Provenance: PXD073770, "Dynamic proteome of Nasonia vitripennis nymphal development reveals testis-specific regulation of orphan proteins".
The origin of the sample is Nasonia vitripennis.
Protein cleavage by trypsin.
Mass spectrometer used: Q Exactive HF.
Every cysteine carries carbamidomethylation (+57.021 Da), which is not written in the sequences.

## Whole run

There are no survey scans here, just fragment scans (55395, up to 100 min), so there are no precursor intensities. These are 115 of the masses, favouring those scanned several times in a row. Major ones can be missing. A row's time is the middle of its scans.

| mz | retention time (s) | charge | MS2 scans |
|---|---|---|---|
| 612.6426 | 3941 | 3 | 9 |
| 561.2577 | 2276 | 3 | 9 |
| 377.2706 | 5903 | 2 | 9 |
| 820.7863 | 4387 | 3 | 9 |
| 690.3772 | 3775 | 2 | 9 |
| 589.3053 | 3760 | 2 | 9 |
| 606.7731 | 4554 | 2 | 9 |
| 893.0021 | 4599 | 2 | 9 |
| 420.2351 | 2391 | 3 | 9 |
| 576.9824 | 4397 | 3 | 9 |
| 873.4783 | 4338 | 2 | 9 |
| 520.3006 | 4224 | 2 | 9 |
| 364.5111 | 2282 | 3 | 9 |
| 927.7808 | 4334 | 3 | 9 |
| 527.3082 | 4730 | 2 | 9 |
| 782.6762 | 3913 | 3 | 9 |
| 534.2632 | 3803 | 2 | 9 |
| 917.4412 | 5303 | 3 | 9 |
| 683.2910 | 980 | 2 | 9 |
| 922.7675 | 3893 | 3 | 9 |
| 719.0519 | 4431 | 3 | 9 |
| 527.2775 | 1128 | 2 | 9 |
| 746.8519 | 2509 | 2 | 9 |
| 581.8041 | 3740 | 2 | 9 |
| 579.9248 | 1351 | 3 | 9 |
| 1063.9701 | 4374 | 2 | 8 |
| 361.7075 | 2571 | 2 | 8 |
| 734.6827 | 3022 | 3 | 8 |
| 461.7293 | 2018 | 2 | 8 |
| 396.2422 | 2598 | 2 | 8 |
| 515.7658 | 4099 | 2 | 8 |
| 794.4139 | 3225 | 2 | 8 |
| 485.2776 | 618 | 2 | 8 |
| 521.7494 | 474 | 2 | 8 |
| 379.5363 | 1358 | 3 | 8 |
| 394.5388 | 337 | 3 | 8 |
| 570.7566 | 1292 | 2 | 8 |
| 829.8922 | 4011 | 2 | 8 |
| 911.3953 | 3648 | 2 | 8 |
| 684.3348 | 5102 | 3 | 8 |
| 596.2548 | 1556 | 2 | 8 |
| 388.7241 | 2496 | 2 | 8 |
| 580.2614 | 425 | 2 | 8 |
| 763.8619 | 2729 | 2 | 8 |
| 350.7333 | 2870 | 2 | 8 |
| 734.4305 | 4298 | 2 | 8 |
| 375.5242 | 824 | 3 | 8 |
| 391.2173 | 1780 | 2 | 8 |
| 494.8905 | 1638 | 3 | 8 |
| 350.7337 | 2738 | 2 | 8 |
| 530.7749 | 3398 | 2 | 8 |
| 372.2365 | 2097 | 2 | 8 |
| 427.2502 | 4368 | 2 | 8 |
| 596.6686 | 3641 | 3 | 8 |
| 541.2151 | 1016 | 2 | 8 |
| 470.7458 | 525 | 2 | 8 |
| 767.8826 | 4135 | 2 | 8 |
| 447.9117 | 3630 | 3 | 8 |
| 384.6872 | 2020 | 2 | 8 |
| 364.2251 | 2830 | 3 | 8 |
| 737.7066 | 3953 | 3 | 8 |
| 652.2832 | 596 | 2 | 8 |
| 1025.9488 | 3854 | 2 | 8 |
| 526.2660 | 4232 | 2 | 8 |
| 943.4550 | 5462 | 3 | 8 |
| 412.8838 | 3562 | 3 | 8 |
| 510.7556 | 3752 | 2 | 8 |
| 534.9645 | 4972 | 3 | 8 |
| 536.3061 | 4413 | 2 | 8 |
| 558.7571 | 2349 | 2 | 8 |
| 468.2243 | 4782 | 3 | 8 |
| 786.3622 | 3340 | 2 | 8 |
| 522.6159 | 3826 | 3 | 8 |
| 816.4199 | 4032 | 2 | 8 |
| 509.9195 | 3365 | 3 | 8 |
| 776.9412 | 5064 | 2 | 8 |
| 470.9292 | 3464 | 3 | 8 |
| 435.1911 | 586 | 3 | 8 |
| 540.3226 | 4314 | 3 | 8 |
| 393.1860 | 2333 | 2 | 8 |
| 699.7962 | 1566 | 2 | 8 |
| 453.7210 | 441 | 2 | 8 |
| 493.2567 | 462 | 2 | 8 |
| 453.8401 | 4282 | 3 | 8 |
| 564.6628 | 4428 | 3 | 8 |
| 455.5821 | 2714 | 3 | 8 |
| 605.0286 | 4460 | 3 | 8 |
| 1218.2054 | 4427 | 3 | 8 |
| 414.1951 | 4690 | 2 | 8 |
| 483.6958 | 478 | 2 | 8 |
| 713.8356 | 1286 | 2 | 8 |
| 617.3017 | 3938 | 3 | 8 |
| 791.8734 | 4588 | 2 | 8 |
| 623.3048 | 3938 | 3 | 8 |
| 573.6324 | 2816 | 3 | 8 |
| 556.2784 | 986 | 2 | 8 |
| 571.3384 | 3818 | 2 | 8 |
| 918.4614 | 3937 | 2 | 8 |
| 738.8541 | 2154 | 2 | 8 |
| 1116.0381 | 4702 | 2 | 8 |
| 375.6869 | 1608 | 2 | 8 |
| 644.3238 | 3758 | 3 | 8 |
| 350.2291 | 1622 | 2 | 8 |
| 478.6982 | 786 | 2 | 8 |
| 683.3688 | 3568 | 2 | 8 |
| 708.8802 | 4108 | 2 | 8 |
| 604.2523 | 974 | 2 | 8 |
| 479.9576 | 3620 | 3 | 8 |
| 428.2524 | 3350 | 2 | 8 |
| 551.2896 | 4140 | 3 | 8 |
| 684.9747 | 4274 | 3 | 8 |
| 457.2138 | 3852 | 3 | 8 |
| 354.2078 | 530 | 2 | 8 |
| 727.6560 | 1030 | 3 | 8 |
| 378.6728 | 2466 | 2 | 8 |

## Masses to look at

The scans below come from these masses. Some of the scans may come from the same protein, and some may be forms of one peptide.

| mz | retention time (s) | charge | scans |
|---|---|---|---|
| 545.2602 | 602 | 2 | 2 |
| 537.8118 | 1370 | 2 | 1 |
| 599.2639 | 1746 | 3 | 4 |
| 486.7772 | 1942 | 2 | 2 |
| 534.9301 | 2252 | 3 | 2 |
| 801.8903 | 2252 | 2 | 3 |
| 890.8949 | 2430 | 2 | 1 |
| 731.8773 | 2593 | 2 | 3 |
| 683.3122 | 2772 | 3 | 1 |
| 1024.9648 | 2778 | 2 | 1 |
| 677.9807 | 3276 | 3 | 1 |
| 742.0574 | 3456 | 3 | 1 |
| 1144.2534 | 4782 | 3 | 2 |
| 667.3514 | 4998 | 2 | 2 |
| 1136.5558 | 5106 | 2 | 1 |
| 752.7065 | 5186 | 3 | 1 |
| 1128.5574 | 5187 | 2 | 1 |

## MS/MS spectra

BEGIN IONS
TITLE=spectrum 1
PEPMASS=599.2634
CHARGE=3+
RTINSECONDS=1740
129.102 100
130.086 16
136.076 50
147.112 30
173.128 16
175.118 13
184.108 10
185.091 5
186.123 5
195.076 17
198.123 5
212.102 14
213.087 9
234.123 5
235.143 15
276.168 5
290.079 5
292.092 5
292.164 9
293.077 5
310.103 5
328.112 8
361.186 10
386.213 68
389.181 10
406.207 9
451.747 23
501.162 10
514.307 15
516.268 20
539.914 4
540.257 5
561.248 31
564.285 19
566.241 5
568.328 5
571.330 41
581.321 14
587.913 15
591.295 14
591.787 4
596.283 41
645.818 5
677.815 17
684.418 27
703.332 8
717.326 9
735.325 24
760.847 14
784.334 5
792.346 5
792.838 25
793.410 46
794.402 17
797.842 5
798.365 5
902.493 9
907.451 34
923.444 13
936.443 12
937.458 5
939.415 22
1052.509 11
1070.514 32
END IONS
Peptide matches:
1. NPDDYCEAM[Oxidation]LGKPNR, 99%
Identified fragments:
| m/z | ion |
|---|---|
| 386.213 | y3 |
| 136.076 | immonium Y |
| 571.330 | y5 |
| 596.283 | y10²⁺ |
| 561.248 | y14³⁺ |
| 684.418 | y6 |
| 792.838 | y13²⁺ |
| 735.325 | y12²⁺ |
| 451.747 | y8²⁺ |
| 516.268 | y9²⁺ |
| 564.285 | y10-CH4SO²⁺ |
| 677.815 | y11²⁺ |
| 195.076 | b2-NH3 |
| 514.307 | y4 |
| 212.102 | b2 |
| 760.847 | y13-CH4SO²⁺ |
| 175.118 | y1 |
| 184.108 | a2 |
| 389.181 | int AM[Oxidation]LG |
| 902.493 | y8 |
| 703.332 | y12-CH4SO²⁺ |
| 328.112 | int PDD |
| 310.103 | b3-NH3 |
| 784.334 | y13-NH3²⁺ |
| 645.818 | y11-CH4SO²⁺ |

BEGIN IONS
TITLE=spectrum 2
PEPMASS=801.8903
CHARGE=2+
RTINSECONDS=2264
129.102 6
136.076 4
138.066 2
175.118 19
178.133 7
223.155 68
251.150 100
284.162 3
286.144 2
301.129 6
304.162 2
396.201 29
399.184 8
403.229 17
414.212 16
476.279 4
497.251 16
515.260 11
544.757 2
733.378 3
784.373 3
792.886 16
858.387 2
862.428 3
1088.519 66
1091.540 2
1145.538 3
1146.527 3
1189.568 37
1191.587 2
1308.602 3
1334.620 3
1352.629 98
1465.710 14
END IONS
Peptide matches:
1. HLYTPEEQELTSR, 99%
Identified fragments:
| m/z | ion |
|---|---|
| 251.150 | b2 |
| 1352.629 | y11 |
| 223.155 | a2 |
| 1088.519 | y9 |
| 1189.568 | y10 |
| 396.201 | b3-H2O |
| 175.118 | y1 |
| 497.251 | b4-H2O |
| 792.886 | parent-H2O²⁺ |
| 414.212 | b3 |
| 1465.710 | y12 |
| 515.260 | b4 |
| 136.076 | immonium Y |
| 476.279 | y4 |
| 1334.620 | y11-H2O |
| 862.428 | y7 |
| 733.378 | y6 |
| 544.757 | y9²⁺ |

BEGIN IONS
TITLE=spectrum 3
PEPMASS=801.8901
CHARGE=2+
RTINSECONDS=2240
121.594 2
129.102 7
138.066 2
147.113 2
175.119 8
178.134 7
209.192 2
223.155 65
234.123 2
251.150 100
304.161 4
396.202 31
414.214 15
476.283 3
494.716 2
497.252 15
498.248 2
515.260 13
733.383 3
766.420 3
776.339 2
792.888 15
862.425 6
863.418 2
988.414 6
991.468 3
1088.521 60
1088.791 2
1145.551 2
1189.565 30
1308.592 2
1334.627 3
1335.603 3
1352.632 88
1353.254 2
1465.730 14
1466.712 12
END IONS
Same precursor as scan 2 and at about the same time. Shared peaks include that scan's b4, y1, y4, y6, y7, y9, y10 and y11.
Peptide matches:
1. HLYTPEEQELTSR, 99%
Identified fragments:
| m/z | ion |
|---|---|
| 251.150 | b2 |
| 1352.632 | y11 |
| 223.155 | a2 |
| 1088.521 | y9 |
| 396.202 | b3-H2O |
| 1189.565 | y10 |
| 792.888 | parent-H2O²⁺ |
| 497.252 | b4-H2O |
| 414.214 | b3 |
| 515.260 | b4 |
| 175.119 | y1 |
| 862.425 | y7 |
| 1335.603 | y11-NH3 |
| 476.283 | y4 |
| 733.383 | y6 |
| 1334.627 | y11-H2O |
| 991.468 | y8 |

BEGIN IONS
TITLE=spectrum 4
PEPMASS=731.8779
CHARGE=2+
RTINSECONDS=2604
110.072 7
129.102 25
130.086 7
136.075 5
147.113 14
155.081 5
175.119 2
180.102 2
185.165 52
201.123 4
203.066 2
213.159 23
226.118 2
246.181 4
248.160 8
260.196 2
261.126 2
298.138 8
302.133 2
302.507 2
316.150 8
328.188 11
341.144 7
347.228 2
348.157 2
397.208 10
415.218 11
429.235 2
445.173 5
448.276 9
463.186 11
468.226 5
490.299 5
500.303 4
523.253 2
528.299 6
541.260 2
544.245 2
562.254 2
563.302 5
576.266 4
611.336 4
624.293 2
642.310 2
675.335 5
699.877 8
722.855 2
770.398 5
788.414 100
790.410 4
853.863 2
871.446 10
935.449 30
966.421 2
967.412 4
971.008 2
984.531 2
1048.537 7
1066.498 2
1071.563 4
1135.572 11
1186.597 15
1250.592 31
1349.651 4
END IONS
Peptide matches:
1. IVDSLM[Oxidation]PQDTVTK, 99%
Identified fragments:
| m/z | ion |
|---|---|
| 788.414 | y7 |
| 185.165 | a2 |
| 1250.592 | y11 |
| 935.449 | y8 |
| 129.102 | y1-H2O |
| 213.159 | b2 |
| 1186.597 | y11-CH4SO |
| 147.113 | y1 |
| 328.188 | b3 |
| 415.218 | b4 |
| 463.186 | int DSLM[Oxidation] |
| 1135.572 | y10 |
| 871.446 | y8-CH4SO |
| 397.208 | b4-H2O |
| 448.276 | y4 |
| 298.138 | int DSL-H2O |
| 699.877 | parent-CH4SO²⁺ |
| 248.160 | y2 |
| 316.150 | int DSL |
| 1048.537 | y9 |
| 130.086 | y1-NH3 |
| 341.144 | int PQD |
| 528.299 | b5 |
| 468.226 | y8²⁺ |
| 675.335 | b6 |
| 563.302 | y5 |
| 770.398 | y7-H2O |
| 1071.563 | y10-CH4SO |
| 611.336 | b6-CH4SO |
| 1349.651 | y12 |
| 500.303 | a5 |
| 201.123 | int SL |
| 203.066 | int DS |
| 261.126 | int LM[Oxidation] |
| 984.531 | y9-CH4SO |
| 302.133 | int VDS |
| 642.310 | int PQDTVT |
| 347.228 | y3 |
| 226.118 | int PQ |
| 541.260 | int PQDTV |
| 348.157 | int SLM[Oxidation] |

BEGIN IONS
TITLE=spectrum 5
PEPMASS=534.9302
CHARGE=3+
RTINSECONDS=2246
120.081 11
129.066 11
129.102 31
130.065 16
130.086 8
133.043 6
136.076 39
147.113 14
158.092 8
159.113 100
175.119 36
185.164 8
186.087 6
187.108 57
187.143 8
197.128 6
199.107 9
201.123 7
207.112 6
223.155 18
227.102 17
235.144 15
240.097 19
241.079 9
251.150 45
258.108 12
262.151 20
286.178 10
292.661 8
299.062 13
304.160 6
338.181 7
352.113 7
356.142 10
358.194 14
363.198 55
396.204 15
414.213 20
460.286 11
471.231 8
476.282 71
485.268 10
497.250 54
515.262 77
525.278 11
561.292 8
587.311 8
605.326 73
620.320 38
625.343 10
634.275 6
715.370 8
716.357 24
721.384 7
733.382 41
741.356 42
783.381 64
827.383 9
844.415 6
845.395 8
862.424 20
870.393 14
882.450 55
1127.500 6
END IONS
The same neutral mass as scan 2, at another charge and at about the same time. The peaks in common include that scan's b2, b3, b4, y1, y4, y6 and y7.
Peptide matches:
1. HLYTPEEQELTSR, 99%
Identified fragments:
| m/z | ion |
|---|---|
| 515.262 | b4 |
| 605.326 | y5 |
| 476.282 | y4 |
| 363.198 | y3 |
| 497.250 | b4-H2O |
| 251.150 | b2 |
| 741.356 | b6 |
| 733.382 | y6 |
| 136.076 | immonium Y |
| 175.119 | y1 |
| 716.357 | y6-NH3 |
| 862.424 | y7 |
| 414.213 | b3 |
| 262.151 | y2 |
| 240.097 | int EQ-H2O |
| 223.155 | a2 |
| 227.102 | int PE |
| 396.204 | b3-H2O |
| 358.194 | y6-H2O²⁺ |
| 870.393 | b7 |
| 258.108 | int EQ |
| 356.142 | int PEE |
| 199.107 | int TP |
| 587.311 | y5-H2O |
| 158.092 | y1-NH3 |
| 715.370 | y6-H2O |
| 845.395 | y7-NH3 |
| 844.415 | y7-H2O |
| 1127.500 | b9 |

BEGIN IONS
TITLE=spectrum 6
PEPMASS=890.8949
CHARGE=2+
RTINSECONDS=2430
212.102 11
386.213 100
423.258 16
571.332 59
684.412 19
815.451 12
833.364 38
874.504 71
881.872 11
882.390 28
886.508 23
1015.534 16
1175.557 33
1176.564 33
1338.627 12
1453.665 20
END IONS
Peptide matches:
1. NPDDYCEAMLGKPNR as its M+1 isotope, 99%
Identified fragments:
| m/z | ion |
|---|---|
| 386.213 | y3 |
| 571.332 | y5 |
| 833.364 | y14²⁺ |
| 1176.564 | y10 M+1 |
| 1175.557 | y10 |
| 1453.665 | y12 |
| 684.412 | y6 |
| 1015.534 | y9 |
| 1338.627 | y11 |
| 815.451 | y7 |
| 881.872 | parent-NH3²⁺ |
| 212.102 | b2 |

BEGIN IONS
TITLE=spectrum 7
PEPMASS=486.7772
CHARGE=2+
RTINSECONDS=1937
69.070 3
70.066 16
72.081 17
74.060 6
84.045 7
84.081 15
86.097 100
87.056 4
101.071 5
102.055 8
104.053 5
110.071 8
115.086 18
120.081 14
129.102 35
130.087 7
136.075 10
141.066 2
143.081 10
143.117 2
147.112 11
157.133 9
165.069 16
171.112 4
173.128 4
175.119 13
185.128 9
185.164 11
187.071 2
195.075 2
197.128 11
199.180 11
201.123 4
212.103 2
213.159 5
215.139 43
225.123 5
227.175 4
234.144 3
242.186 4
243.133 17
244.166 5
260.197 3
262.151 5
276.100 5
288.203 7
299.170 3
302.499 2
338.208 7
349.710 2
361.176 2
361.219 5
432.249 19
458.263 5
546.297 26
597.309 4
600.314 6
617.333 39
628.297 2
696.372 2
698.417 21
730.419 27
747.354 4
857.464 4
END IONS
Peptide matches:
1. EIIANAVSR, 99%
Identified fragments:
| m/z | ion |
|---|---|
| 86.097 | immonium L/I |
| 215.139 | a2 |
| 617.333 | y6 |
| 730.419 | y7 |
| 546.297 | y5 |
| 432.249 | y4 |
| 72.081 | immonium V |
| 243.133 | b2 |
| 175.119 | y1 |
| 199.180 | int II-CO |
| 157.133 | int IA-CO |
| 185.128 | int IA |
| 102.055 | a1 |
| 338.208 | b3-H2O |
| 84.045 | immonium E-H2O |
| 600.314 | y6-NH3 |
| 361.219 | y3 |
| 262.151 | y2 |
| 225.123 | b2-H2O |
| 87.056 | immonium N |
| 227.175 | int II |
| 171.112 | int AV |
| 299.170 | int IAN |
| 143.117 | int AV-CO |

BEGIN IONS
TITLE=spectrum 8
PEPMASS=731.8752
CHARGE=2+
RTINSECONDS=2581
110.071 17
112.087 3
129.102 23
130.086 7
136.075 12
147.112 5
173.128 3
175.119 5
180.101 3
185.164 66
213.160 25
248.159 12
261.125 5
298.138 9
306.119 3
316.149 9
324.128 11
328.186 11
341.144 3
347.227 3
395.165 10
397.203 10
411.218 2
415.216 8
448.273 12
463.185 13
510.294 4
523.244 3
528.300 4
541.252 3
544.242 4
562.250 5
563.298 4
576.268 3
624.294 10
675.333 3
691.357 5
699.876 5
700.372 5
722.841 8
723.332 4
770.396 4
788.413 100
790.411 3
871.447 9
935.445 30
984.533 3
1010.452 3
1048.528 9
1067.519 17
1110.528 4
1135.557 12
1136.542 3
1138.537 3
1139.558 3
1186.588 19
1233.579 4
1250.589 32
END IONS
Same precursor as scan 4 and at about the same time. Shared peaks include scan 4's y3, y4, y5, y7, y8, y9, y10 and y11.
Peptide matches:
1. IVDSLM[Oxidation]PQDTVTK, 99%
Identified fragments:
| m/z | ion |
|---|---|
| 788.413 | y7 |
| 185.164 | a2 |
| 1250.589 | y11 |
| 935.445 | y8 |
| 213.160 | b2 |
| 129.102 | y1-H2O |
| 1186.588 | y11-CH4SO |
| 463.185 | int DSLM[Oxidation] |
| 248.159 | y2 |
| 1135.557 | y10 |
| 448.273 | y4 |
| 328.186 | b3 |
| 397.203 | b4-H2O |
| 316.149 | int DSL |
| 298.138 | int DSL-H2O |
| 871.447 | y8-CH4SO |
| 1048.528 | y9 |
| 415.216 | b4 |
| 130.086 | y1-NH3 |
| 700.372 | parent-CH4SO²⁺ M+1 |
| 691.357 | y6 |
| 699.876 | parent-CH4SO²⁺ |
| 147.112 | y1 |
| 261.125 | int LM[Oxidation] |
| 510.294 | b5-H2O |
| 770.396 | y7-H2O |
| 563.298 | y5 |
| 528.300 | b5 |
| 347.227 | y3 |
| 675.333 | b6 |
| 984.533 | y9-CH4SO |
| 341.144 | int PQD |

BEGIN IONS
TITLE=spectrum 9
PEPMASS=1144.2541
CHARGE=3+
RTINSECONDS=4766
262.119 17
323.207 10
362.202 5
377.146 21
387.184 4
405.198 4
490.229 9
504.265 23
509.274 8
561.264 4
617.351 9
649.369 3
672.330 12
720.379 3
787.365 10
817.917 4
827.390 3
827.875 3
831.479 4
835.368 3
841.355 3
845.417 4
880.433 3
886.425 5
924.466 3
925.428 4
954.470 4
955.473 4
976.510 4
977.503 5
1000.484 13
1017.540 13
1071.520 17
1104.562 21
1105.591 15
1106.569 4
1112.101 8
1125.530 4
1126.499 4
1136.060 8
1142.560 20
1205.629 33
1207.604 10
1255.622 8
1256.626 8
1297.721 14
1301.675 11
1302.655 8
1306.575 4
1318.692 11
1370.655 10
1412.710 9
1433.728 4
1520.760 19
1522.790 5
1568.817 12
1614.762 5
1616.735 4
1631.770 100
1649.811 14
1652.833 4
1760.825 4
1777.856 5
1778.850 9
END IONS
Peptide matches:
1. GFPPKPLDLSNGNTTLQESDITSGETLIVEEK as its M+1 isotope, 85%
Identified fragments:
| m/z | ion |
|---|---|
| 1631.770 | y15-H2O |
| 1205.629 | y11 |
| 504.265 | y4 |
| 1104.562 | y10 |
| 1520.760 | y14 |
| 1649.811 | y15 |
| 1017.540 | y9 |
| 1568.817 | b30-H2O²⁺ |
| 1301.675 | y12-NH3 |
| 1318.692 | y12 |
| 323.207 | int PPK |
| 1778.850 | y16 M+1 |
| 617.351 | y5 |
| 509.274 | y9²⁺ |
| 1777.856 | y16 |
| 1433.728 | y13 |
| 1760.825 | y16-NH3 |
| 1652.833 | b16 |
| 955.473 | b18²⁺ |
| 405.198 | y3 |
| 387.184 | y3-H2O |
| 831.479 | y7 |
| 817.917 | b16-H2O²⁺ |
| 880.433 | y16-H2O²⁺ |

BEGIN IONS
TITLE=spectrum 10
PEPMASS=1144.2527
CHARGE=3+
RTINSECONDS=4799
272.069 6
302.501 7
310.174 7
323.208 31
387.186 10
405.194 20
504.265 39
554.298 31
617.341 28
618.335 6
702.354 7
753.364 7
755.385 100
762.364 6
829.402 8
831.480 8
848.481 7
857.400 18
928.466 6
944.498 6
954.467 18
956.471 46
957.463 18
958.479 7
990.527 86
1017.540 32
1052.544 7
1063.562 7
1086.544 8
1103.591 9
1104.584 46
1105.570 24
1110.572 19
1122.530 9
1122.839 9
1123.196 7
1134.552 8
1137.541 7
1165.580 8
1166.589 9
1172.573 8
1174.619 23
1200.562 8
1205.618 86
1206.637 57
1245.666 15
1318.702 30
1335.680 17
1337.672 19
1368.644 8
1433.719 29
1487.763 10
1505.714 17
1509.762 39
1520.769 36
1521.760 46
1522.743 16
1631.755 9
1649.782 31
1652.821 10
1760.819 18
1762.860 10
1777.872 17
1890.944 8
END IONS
Peptide matches:
1. GFPPKPLDLSNGNTTLQESDITSGETLIVEEK as its M+1 isotope, 90%
Identified fragments:
| m/z | ion |
|---|---|
| 1205.618 | y11 |
| 1206.637 | b12-NH3 |
| 1521.760 | b15-H2O |
| 1104.584 | y10 |
| 504.265 | y4 |
| 1520.769 | y14 |
| 1017.540 | y9 |
| 323.208 | int PPK |
| 1649.782 | y15 |
| 1318.702 | y12 |
| 1433.719 | y13 |
| 617.341 | y5 |
| 405.194 | y3 |
| 1337.672 | b13 |
| 1760.819 | y16-NH3 |
| 1777.872 | y16 |
| 1522.743 | b15-NH3 |
| 387.186 | y3-H2O |
| 1086.544 | y10-H2O |
| 1890.944 | y17 |
| 831.480 | y7 |

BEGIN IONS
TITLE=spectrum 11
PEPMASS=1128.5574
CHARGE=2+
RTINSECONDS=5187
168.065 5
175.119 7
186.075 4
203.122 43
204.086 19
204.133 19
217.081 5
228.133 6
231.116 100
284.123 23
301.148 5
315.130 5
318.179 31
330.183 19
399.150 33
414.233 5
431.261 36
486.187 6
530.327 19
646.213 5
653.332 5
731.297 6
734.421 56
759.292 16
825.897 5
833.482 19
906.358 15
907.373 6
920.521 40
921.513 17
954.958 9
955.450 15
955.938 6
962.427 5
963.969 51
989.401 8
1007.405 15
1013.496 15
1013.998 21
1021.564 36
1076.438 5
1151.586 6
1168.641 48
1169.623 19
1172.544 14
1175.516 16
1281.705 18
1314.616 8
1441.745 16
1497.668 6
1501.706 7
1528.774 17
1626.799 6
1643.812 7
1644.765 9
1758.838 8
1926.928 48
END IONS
Peptide matches:
1. MVVPADDSCLFTSVGFVLNGK, 99%
Identified fragments:
| m/z | ion |
|---|---|
| 231.116 | b2 |
| 734.421 | y7 |
| 963.969 | y18²⁺ |
| 1168.641 | y11 |
| 1926.928 | y18 |
| 203.122 | a2 |
| 920.521 | y9 |
| 1021.564 | y10 |
| 431.261 | y4 |
| 399.150 | int PADD |
| 318.179 | y3 |
| 284.123 | int PAD |
| 1013.998 | y19²⁺ M+1 |
| 530.327 | y5 |
| 330.183 | b3 |
| 833.482 | y8 |
| 204.133 | y2 |
| 1281.705 | y12 |
| 1528.774 | y14 |
| 1441.745 | y13 |
| 955.450 | y18-NH3²⁺ |
| 1013.496 | y19²⁺ |
| 954.958 | y18-H2O²⁺ |
| 1758.838 | y16 |
| 1643.812 | y15 |
| 228.133 | int LN |
| 1626.799 | y15-NH3 |
| 301.148 | y3-NH3 |
| 646.213 | int PADDSC |
| 414.233 | y4-NH3 |

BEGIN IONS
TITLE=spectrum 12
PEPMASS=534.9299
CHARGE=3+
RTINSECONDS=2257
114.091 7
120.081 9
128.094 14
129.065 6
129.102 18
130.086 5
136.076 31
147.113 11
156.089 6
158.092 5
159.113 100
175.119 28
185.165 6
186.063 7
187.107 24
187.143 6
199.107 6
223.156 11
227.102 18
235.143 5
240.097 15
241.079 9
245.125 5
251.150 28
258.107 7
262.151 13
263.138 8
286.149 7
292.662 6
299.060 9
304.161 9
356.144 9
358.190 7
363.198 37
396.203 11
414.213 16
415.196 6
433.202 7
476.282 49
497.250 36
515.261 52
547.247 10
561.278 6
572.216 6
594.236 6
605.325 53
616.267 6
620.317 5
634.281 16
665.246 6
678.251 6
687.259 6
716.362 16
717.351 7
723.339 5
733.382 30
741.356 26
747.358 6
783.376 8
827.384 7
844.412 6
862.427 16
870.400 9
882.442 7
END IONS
Same precursor as scan 5 and at about the same time. Shared peaks include that scan's b7, y1, y2, y3, y4, y5, y6 and y7.
Peptide matches:
1. HLYTPEEQELTSR, 99%
Identified fragments:
| m/z | ion |
|---|---|
| 605.325 | y5 |
| 515.261 | b4 |
| 476.282 | y4 |
| 363.198 | y3 |
| 497.250 | b4-H2O |
| 136.076 | immonium Y |
| 733.382 | y6 |
| 175.119 | y1 |
| 251.150 | b2 |
| 741.356 | b6 |
| 227.102 | int PE |
| 862.427 | y7 |
| 716.362 | y6-NH3 |
| 414.213 | b3 |
| 240.097 | int EQ-H2O |
| 262.151 | y2 |
| 223.156 | a2 |
| 396.203 | b3-H2O |
| 870.400 | b7 |
| 356.144 | int PEE |
| 258.107 | int EQ |
| 358.190 | y6-H2O²⁺ |
| 199.107 | int TP |
| 844.412 | y7-H2O |
| 158.092 | y1-NH3 |
| 723.339 | b6-H2O |
| 245.125 | y2-NH3 |

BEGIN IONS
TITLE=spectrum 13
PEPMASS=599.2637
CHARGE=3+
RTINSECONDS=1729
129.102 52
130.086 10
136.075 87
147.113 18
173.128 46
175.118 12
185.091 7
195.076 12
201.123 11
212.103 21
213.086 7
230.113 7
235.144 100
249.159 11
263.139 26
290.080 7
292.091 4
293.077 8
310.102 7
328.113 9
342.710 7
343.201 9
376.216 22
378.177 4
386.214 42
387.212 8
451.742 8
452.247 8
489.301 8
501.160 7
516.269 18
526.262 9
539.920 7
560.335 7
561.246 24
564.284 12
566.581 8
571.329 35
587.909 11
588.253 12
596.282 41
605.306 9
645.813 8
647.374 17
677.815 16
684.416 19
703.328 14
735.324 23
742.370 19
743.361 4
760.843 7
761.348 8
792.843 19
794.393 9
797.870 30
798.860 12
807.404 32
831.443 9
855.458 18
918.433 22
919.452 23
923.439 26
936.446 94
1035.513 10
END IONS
Same precursor as scan 1 and at about the same time. Recurring here: that scan's y6, y8²⁺, y9²⁺, y10²⁺, y11²⁺, y12²⁺, y13²⁺ and y14³⁺.
Peptide matches:
1. NPDDYCEAM[Oxidation]LGKPNR, 99%
Identified fragments:
| m/z | ion |
|---|---|
| 136.075 | immonium Y |
| 386.214 | y3 |
| 596.282 | y10²⁺ |
| 571.329 | y5 |
| 561.246 | y14³⁺ |
| 735.324 | y12²⁺ |
| 212.103 | b2 |
| 792.843 | y13²⁺ |
| 684.416 | y6 |
| 516.269 | y9²⁺ |
| 677.815 | y11²⁺ |
| 703.328 | y12-CH4SO²⁺ |
| 564.284 | y10-CH4SO²⁺ |
| 175.118 | y1 |
| 195.076 | b2-NH3 |
| 328.113 | int PDD |
| 831.443 | y7 |
| 761.348 | y13-CH4SO²⁺ M+1 |
| 452.247 | y8²⁺ M+1 |
| 451.742 | y8²⁺ |
| 645.813 | y11-CH4SO²⁺ |
| 342.710 | y6²⁺ |
| 310.102 | b3-NH3 |
| 760.843 | y13-CH4SO²⁺ |
Further peaks fit a co-eluting peptide: YVECSALTQK/2 at m/z 599.79, with y1 147.113, b2 263.139, y3 376.216, y4 489.301, y5 560.335, y6 647.374, y7 807.404, y8 936.446, y9 1035.513

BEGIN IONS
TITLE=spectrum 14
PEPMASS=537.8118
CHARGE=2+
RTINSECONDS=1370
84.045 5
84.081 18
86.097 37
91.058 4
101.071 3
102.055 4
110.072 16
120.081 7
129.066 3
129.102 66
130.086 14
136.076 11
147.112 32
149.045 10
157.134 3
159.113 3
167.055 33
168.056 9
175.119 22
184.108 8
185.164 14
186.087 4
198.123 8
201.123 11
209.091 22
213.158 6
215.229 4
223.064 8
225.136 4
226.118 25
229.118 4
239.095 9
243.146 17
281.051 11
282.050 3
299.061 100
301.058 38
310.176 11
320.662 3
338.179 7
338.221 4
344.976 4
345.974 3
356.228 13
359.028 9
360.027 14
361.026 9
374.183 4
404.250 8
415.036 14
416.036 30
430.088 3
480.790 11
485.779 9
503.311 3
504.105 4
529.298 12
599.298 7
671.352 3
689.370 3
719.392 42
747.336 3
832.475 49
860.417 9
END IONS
Peptide matches:
1. NKLSEVTGVK, 99%
Identified fragments:
| m/z | ion |
|---|---|
| 129.102 | y1-H2O |
| 832.475 | y8 |
| 719.392 | y7 |
| 86.097 | immonium L/I |
| 147.112 | y1 |
| 226.118 | b2-NH3 |
| 84.081 | immonium K-NH3 |
| 243.146 | b2 |
| 130.086 | y1-NH3 |
| 356.228 | b3 |
| 529.298 | parent-NH3²⁺ |
| 480.790 | y9²⁺ |
| 404.250 | y4 |
| 84.045 | immonium E-H2O |
| 225.136 | b2-H2O |
| 338.221 | b3-H2O |
| 102.055 | immonium E |

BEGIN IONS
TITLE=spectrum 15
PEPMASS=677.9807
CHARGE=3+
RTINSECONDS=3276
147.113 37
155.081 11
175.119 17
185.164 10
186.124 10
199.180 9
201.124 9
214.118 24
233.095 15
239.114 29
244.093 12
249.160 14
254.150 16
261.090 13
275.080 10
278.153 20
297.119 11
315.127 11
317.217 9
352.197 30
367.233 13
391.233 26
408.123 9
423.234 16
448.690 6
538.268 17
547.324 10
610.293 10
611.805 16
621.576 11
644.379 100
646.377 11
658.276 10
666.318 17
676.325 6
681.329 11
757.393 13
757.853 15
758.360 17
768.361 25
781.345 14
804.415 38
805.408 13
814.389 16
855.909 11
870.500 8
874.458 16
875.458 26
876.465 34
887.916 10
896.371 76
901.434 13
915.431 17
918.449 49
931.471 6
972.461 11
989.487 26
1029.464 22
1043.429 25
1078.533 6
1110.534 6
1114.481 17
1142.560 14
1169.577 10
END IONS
Peptide matches:
1. THIADQDDFANCPGVLMK, 99%
Identified fragments:
| m/z | ion |
|---|---|
| 644.379 | y6 |
| 896.371 | b8 |
| 918.449 | y8 |
| 804.415 | y7 |
| 147.113 | y1 |
| 352.197 | b3 |
| 239.114 | b2 |
| 989.487 | y9 |
| 391.233 | y3 |
| 1043.429 | b9 |
| 278.153 | y2 |
| 1114.481 | b10 |
| 538.268 | b5 |
| 666.318 | b6 |
| 423.234 | b4 |
| 254.150 | int PGV |
| 781.345 | b7 |
| 901.434 | y8-NH3 |
| 367.233 | int PGVL |
| 244.093 | int DQ |
| 315.127 | int ADQ |
| 972.461 | y9-NH3 |
| 155.081 | int PG |
| 275.080 | int NC |
| 547.324 | y5 |
| 448.690 | b8²⁺ |

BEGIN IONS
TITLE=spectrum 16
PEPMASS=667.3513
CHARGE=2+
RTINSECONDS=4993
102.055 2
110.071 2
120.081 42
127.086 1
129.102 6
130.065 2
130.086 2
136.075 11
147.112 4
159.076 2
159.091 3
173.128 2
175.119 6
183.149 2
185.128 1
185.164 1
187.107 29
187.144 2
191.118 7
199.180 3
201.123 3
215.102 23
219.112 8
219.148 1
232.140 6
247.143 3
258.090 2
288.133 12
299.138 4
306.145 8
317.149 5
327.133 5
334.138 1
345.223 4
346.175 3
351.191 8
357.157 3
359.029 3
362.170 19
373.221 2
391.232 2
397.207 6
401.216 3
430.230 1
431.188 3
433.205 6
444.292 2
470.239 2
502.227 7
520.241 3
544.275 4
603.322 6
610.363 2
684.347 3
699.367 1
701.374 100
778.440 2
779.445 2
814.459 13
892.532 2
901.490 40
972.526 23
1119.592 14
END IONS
Peptide matches:
1. DVFASLPCVLGR, 99%
Identified fragments:
| m/z | ion |
|---|---|
| 701.374 | y6 |
| 120.081 | immonium F |
| 901.490 | y8 |
| 187.107 | a2 |
| 215.102 | b2 |
| 972.526 | y9 |
| 362.170 | b3 |
| 1119.592 | y10 |
| 814.459 | y7 |
| 288.133 | int FAS-H2O |
| 219.112 | int FA |
| 351.191 | y6²⁺ |
| 306.145 | int FAS |
| 502.227 | b5-H2O |
| 191.118 | int FA-CO |
| 433.205 | b4 |
| 175.119 | y1 |
| 232.140 | y2 |
| 345.223 | y3 |
| 201.123 | int SL |
| 357.157 | int PCV |
| 520.241 | b5 |
| 247.143 | int VF |
| 684.347 | y6-NH3 |
| 470.239 | int LPCV |
| 173.128 | int SL-CO |
| 159.076 | int AS |
| 444.292 | y4 |
| 258.090 | int PC |
| 219.148 | int VF-CO |

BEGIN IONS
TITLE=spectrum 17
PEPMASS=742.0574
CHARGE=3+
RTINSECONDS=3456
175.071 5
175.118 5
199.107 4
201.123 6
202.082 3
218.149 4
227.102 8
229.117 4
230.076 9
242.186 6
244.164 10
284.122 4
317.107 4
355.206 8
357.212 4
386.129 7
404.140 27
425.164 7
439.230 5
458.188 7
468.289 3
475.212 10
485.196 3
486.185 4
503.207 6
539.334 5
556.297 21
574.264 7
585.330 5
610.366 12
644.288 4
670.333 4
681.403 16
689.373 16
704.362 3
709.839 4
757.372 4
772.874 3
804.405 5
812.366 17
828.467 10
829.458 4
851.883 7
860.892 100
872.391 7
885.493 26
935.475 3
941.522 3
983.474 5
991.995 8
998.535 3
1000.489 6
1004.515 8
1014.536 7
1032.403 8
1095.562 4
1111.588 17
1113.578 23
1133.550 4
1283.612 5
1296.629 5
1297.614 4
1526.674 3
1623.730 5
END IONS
Peptide matches:
1. LKDIDKDIGDPEGFAAALHAK, 99%
Identified fragments:
| m/z | ion |
|---|---|
| 885.493 | y9 |
| 1113.578 | b10 |
| 556.297 | y11²⁺ |
| 1111.588 | y11 |
| 681.403 | y7 |
| 610.366 | y6 |
| 828.467 | y8 |
| 991.995 | y19²⁺ |
| 355.206 | y3 |
| 1014.536 | y10 |
| 242.186 | b2 |
| 201.123 | y2-NH3 |
| 539.334 | y5 |
| 585.330 | b5 |
| 983.474 | y19-NH3²⁺ |
| 284.122 | int PEG |
| 218.149 | y2 |
| 357.212 | b3 |
| 670.333 | b12²⁺ |
| 1095.562 | b10-H2O |
| 941.522 | b8 |
| 468.289 | y4 |
| 704.362 | y20³⁺ |
| 935.475 | b18²⁺ |
| 998.535 | b9 |
Further peaks fit a co-eluting peptide: SSNDVPPDDYESLDHIYTR/3 at m/z 741.67, with b2 175.071, y1 175.118, b4 404.140, y3 439.230, b5 503.207, y5 689.373, y8 1004.515, y9 1133.550, y12 1526.674, y13 1623.730

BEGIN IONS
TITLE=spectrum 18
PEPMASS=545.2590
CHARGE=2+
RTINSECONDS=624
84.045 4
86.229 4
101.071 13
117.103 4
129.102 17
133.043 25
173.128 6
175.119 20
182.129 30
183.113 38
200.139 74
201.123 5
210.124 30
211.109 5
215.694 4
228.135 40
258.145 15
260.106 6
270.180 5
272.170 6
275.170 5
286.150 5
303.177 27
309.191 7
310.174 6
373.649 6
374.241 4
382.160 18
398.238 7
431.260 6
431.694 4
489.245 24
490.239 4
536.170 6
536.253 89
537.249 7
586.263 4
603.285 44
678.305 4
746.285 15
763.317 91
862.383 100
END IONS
Peptide matches:
1. QVVCNGEQR, 99%
Identified fragments:
| m/z | ion |
|---|---|
| 862.383 | y7 |
| 763.317 | y6 |
| 536.253 | parent-H2O²⁺ |
| 200.139 | a2 |
| 603.285 | y5 |
| 228.135 | b2 |
| 210.124 | b2-H2O |
| 303.177 | y2 |
| 133.043 | immonium C(cam) |
| 489.245 | y4 |
| 175.119 | y1 |
| 382.160 | y6²⁺ |
| 746.285 | y6-NH3 |
| 101.071 | a1 |
| 309.191 | b3-H2O |
| 310.174 | b3-NH3 |
| 260.106 | int VC |
| 373.649 | y6-NH3²⁺ |
| 211.109 | b2-NH3 |
| 286.150 | y2-NH3 |
| 431.694 | y7²⁺ |
| 586.263 | y5-NH3 |
| 84.045 | immonium E-H2O |

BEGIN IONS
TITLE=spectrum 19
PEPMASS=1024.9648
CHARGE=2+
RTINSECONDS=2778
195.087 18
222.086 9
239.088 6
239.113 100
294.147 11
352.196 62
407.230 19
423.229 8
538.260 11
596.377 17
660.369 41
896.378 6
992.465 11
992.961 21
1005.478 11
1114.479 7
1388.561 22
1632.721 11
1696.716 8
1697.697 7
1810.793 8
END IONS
Peptide matches:
1. THIADQDDFANCPGVLM[Oxidation]K as its M+1 isotope, 99%
Identified fragments:
| m/z | ion |
|---|---|
| 239.113 | b2 |
| 352.196 | b3 |
| 660.369 | y6 |
| 1388.561 | b12 |
| 992.961 | parent-CH4SO²⁺ M+1 |
| 407.230 | y3 |
| 596.377 | y6-CH4SO |
| 1005.478 | y9 |
| 992.465 | parent-CH4SO²⁺ |
| 294.147 | y2 |
| 538.260 | b5 |
| 1632.721 | y15-CH4SO |
| 1696.716 | y15 |
| 423.229 | b4 |
| 1114.479 | b10 |
| 896.378 | b8 |

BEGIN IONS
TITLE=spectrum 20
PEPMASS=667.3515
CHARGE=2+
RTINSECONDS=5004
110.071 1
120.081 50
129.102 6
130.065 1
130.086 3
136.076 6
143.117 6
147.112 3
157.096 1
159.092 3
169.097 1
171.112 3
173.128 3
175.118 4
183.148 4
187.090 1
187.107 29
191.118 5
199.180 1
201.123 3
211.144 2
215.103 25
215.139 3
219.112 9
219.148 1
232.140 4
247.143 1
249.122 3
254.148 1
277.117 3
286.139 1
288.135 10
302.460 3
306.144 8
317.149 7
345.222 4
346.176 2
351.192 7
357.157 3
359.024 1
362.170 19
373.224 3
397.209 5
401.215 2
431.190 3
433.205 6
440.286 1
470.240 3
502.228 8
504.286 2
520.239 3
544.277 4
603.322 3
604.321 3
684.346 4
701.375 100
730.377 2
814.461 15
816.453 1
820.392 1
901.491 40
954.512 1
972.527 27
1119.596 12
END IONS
Same precursor as scan 16 and at about the same time. Shared peaks include that scan's y2, y3, y6, y6²⁺, y7, y8, y9 and y10.
Peptide matches:
1. DVFASLPCVLGR, 99%
Identified fragments:
| m/z | ion |
|---|---|
| 701.375 | y6 |
| 120.081 | immonium F |
| 901.491 | y8 |
| 187.107 | a2 |
| 972.527 | y9 |
| 215.103 | b2 |
| 362.170 | b3 |
| 814.461 | y7 |
| 1119.596 | y10 |
| 288.135 | int FAS-H2O |
| 219.112 | int FA |
| 306.144 | int FAS |
| 502.228 | b5-H2O |
| 351.192 | y6²⁺ |
| 433.205 | b4 |
| 143.117 | int LG-CO |
| 191.118 | int FA-CO |
| 175.118 | y1 |
| 232.140 | y2 |
| 345.222 | y3 |
| 684.346 | y6-NH3 |
| 183.148 | int LP-CO |
| 520.239 | b5 |
| 604.321 | y5 |
| 201.123 | int SL |
| 171.112 | int LG |
| 357.157 | int PCV |
| 470.240 | int LPCV |
| 173.128 | int SL-CO |
| 730.377 | b7 |
| 211.144 | int LP |
| 219.148 | int VF-CO |
| 247.143 | int VF |
| 954.512 | y9-H2O |

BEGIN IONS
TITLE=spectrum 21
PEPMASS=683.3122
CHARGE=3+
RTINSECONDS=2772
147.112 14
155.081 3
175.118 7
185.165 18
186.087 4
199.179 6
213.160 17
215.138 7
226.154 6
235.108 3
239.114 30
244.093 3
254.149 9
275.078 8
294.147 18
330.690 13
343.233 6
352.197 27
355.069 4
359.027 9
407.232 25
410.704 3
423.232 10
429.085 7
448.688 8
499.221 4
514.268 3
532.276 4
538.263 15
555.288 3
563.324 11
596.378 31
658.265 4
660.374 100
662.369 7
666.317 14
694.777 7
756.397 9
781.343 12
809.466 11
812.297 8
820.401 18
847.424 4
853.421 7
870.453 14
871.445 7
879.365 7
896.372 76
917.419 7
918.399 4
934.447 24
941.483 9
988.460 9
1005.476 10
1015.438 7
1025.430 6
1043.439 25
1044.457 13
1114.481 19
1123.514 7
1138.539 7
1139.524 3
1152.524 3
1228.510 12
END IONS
Against scan 15, this peptide measures about 15.99 Da heavier. Recurring here: that scan's b5, b6, b7, b8, b8²⁺, b9, b10 and y1. Moved by the same mass: that scan's y2 to 294.147, y3 to 407.232, y5 to 563.324, y6 to 660.374, y7 to 820.401.
Peptide matches:
1. THIADQDDFANCPGVLM[Oxidation]K, 99%
Identified fragments:
| m/z | ion |
|---|---|
| 660.374 | y6 |
| 896.372 | b8 |
| 596.378 | y6-CH4SO |
| 239.114 | b2 |
| 352.197 | b3 |
| 407.232 | y3 |
| 1043.439 | b9 |
| 934.447 | y8 |
| 1114.481 | b10 |
| 820.401 | y7 |
| 294.147 | y2 |
| 185.165 | int VL-CO |
| 213.160 | int VL |
| 538.263 | b5 |
| 870.453 | y8-CH4SO |
| 666.317 | b6 |
| 147.112 | y1 |
| 330.690 | y6²⁺ |
| 781.343 | b7 |
| 1228.510 | b11 |
| 563.324 | y5 |
| 423.232 | b4 |
| 1005.476 | y9 |
| 254.149 | int PGV |
| 988.460 | y9-NH3 |
| 941.483 | y9-CH4SO |
| 275.078 | int NC |
| 448.688 | b8²⁺ |
| 1015.438 | a9 |
| 917.419 | y8-NH3 |
| 694.777 | b12²⁺ |
| 343.233 | y3-CH4SO |
| 1025.430 | b9-H2O |
| 186.087 | int AN |
| 514.268 | int PGVLM[Oxidation] |
| 155.081 | int PG |
| 244.093 | int DQ |
| 410.704 | y7²⁺ |

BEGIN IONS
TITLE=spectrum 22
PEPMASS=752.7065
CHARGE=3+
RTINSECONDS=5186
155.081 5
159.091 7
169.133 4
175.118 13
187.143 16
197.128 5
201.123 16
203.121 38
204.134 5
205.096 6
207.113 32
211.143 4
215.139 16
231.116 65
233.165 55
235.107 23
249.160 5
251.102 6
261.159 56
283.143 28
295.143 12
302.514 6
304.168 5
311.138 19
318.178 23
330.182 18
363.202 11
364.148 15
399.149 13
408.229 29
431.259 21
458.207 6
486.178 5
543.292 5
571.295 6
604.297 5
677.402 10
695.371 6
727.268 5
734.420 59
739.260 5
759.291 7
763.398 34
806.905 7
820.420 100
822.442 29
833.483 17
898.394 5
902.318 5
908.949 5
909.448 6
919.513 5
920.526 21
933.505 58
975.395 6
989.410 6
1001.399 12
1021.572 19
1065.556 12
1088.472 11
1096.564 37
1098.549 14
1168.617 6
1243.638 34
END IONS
The same neutral mass as scan 11, at another charge and at about the same time. Shared peaks include that scan's y2, y3, y4, y7, y8, y9, y10 and y11.
Peptide matches:
1. MVVPADDSCLFTSVGFVLNGK, 99%
Identified fragments:
| m/z | ion |
|---|---|
| 231.116 | b2 |
| 734.420 | y7 |
| 203.121 | a2 |
| 318.178 | y3 |
| 920.526 | y9 |
| 431.259 | y4 |
| 1021.572 | y10 |
| 330.182 | b3 |
| 833.483 | y8 |
| 399.149 | int PADD |
| 1088.472 | b10 |
| 677.402 | y6 |
| 975.395 | b9 |
| 1168.617 | y11 |
| 304.168 | int VGF |
| 204.134 | y2 |
Further peaks fit a co-eluting peptide: LFFYLGPYQEVK/2 at m/z 752.40, with b2 261.159, b3 408.229, b4 571.295, y6 763.398, y7 820.420, y8 933.505, y9 1096.564, y10 1243.638

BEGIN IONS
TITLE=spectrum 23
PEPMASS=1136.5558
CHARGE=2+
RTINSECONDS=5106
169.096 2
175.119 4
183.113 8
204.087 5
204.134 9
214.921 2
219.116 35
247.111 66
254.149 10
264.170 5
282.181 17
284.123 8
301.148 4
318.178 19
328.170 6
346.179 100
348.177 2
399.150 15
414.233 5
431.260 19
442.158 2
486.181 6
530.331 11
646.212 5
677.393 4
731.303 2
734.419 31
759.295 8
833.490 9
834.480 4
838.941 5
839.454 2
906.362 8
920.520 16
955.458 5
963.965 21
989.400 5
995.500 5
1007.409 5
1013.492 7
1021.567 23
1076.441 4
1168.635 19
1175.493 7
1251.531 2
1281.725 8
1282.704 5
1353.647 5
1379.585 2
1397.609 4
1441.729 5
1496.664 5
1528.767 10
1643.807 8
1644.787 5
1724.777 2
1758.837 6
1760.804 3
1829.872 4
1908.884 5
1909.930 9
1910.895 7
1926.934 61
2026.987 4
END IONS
Against scan 11, the neutral mass is about 16.00 Da heavier. Shared peaks include that scan's y11, y12, y14, y15, y16, y18, y18²⁺ and y19²⁺. Moved by the same mass: that scan's b2 to 247.111, b3 to 346.179.
Peptide matches:
1. M[Oxidation]VVPADDSCLFTSVGFVLNGK, 99%
Identified fragments:
| m/z | ion |
|---|---|
| 346.179 | b3 |
| 247.111 | b2 |
| 1926.934 | y18 |
| 219.116 | a2 |
| 734.419 | y7 |
| 1021.567 | y10 |
| 963.965 | y18²⁺ |
| 318.178 | y3 |
| 431.260 | y4 |
| 1168.635 | y11 |
| 282.181 | b3-CH4SO |
| 920.520 | y9 |
| 399.150 | int PADD |
| 530.331 | y5 |
| 1528.767 | y14 |
| 833.490 | y8 |
| 204.134 | y2 |
| 1643.807 | y15 |
| 1281.725 | y12 |
| 284.123 | int PAD |
| 183.113 | b2-CH4SO |
| 1013.492 | y19²⁺ |
| 328.170 | b3-H2O |
| 1758.837 | y16 |
| 486.181 | int PADDS |
| 646.212 | int PADDSC |
| 955.458 | y18-NH3²⁺ |
| 414.233 | y4-NH3 |
| 1829.872 | y17 |
| 677.393 | y6 |
| 301.148 | y3-NH3 |
| 169.096 | int PA |
| 1251.531 | b11 |
| 1724.777 | b16-H2O |

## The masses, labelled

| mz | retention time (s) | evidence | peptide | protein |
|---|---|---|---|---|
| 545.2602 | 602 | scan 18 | QVVCNGEQR | Ubiquitin thioesterase OTU (A0A7M7TES3) |
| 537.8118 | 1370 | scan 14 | NKLSEVTGVK | Ubiquitin thioesterase OTU (A0A7M7TES3) |
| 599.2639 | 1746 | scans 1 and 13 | NPDDYCEAM[Oxidation]LGKPNR | Ubiquitin thioesterase OTU (A0A7M7TES3) |
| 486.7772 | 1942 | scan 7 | EIIANAVSR | Ubiquitin thioesterase OTU (A0A7M7TES3) |
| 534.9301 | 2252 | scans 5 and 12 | HLYTPEEQELTSR | Uncharacterized protein (A0A7M7R1K7) |
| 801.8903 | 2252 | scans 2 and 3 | HLYTPEEQELTSR | Uncharacterized protein (A0A7M7R1K7) |
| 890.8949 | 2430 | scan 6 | NPDDYCEAMLGKPNR as its M+1 isotope | Ubiquitin thioesterase OTU (A0A7M7TES3) |
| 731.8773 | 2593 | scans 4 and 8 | IVDSLM[Oxidation]PQDTVTK | Ubiquitin thioesterase OTU (A0A7M7TES3) |
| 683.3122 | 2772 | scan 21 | THIADQDDFANCPGVLM[Oxidation]K | Ubiquitin thioesterase OTU (A0A7M7TES3) |
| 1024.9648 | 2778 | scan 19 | THIADQDDFANCPGVLM[Oxidation]K as its M+1 isotope | Ubiquitin thioesterase OTU (A0A7M7TES3) |
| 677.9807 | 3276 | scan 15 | THIADQDDFANCPGVLMK | Ubiquitin thioesterase OTU (A0A7M7TES3) |
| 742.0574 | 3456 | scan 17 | LKDIDKDIGDPEGFAAALHAK | Uncharacterized protein (A0A7M7R1K7) |
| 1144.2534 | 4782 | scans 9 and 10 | GFPPKPLDLSNGNTTLQESDITSGETLIVEEK as its M+1 isotope | Ubiquitin thioesterase OTU (A0A7M7TES3) |
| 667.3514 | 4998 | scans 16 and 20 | DVFASLPCVLGR | Uncharacterized protein (A0A7M7R1K7) |
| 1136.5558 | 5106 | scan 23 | M[Oxidation]VVPADDSCLFTSVGFVLNGK | Ubiquitin thioesterase OTU (A0A7M7TES3) |
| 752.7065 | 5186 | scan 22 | MVVPADDSCLFTSVGFVLNGK | Ubiquitin thioesterase OTU (A0A7M7TES3) |
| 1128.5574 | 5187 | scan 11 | MVVPADDSCLFTSVGFVLNGK | Ubiquitin thioesterase OTU (A0A7M7TES3) |

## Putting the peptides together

- Scans 1, 4, 6, 7, 8, 9, 10, 11, 13, 14, 15, 18, 19, 21, 22 and 23: 8 peptides of Ubiquitin thioesterase OTU (100122756, A0A7M7TES3). These scans cover residues 16-28, 31-40, 49-89, 96-134 and 145-168 of its 310 residues.
- Scans 2, 3, 5, 12, 16, 17 and 20: 3 peptides of Uncharacterized protein (A0A7M7R1K7). These scans cover residues 229-249, 303-314 and 323-335 of its 353 residues.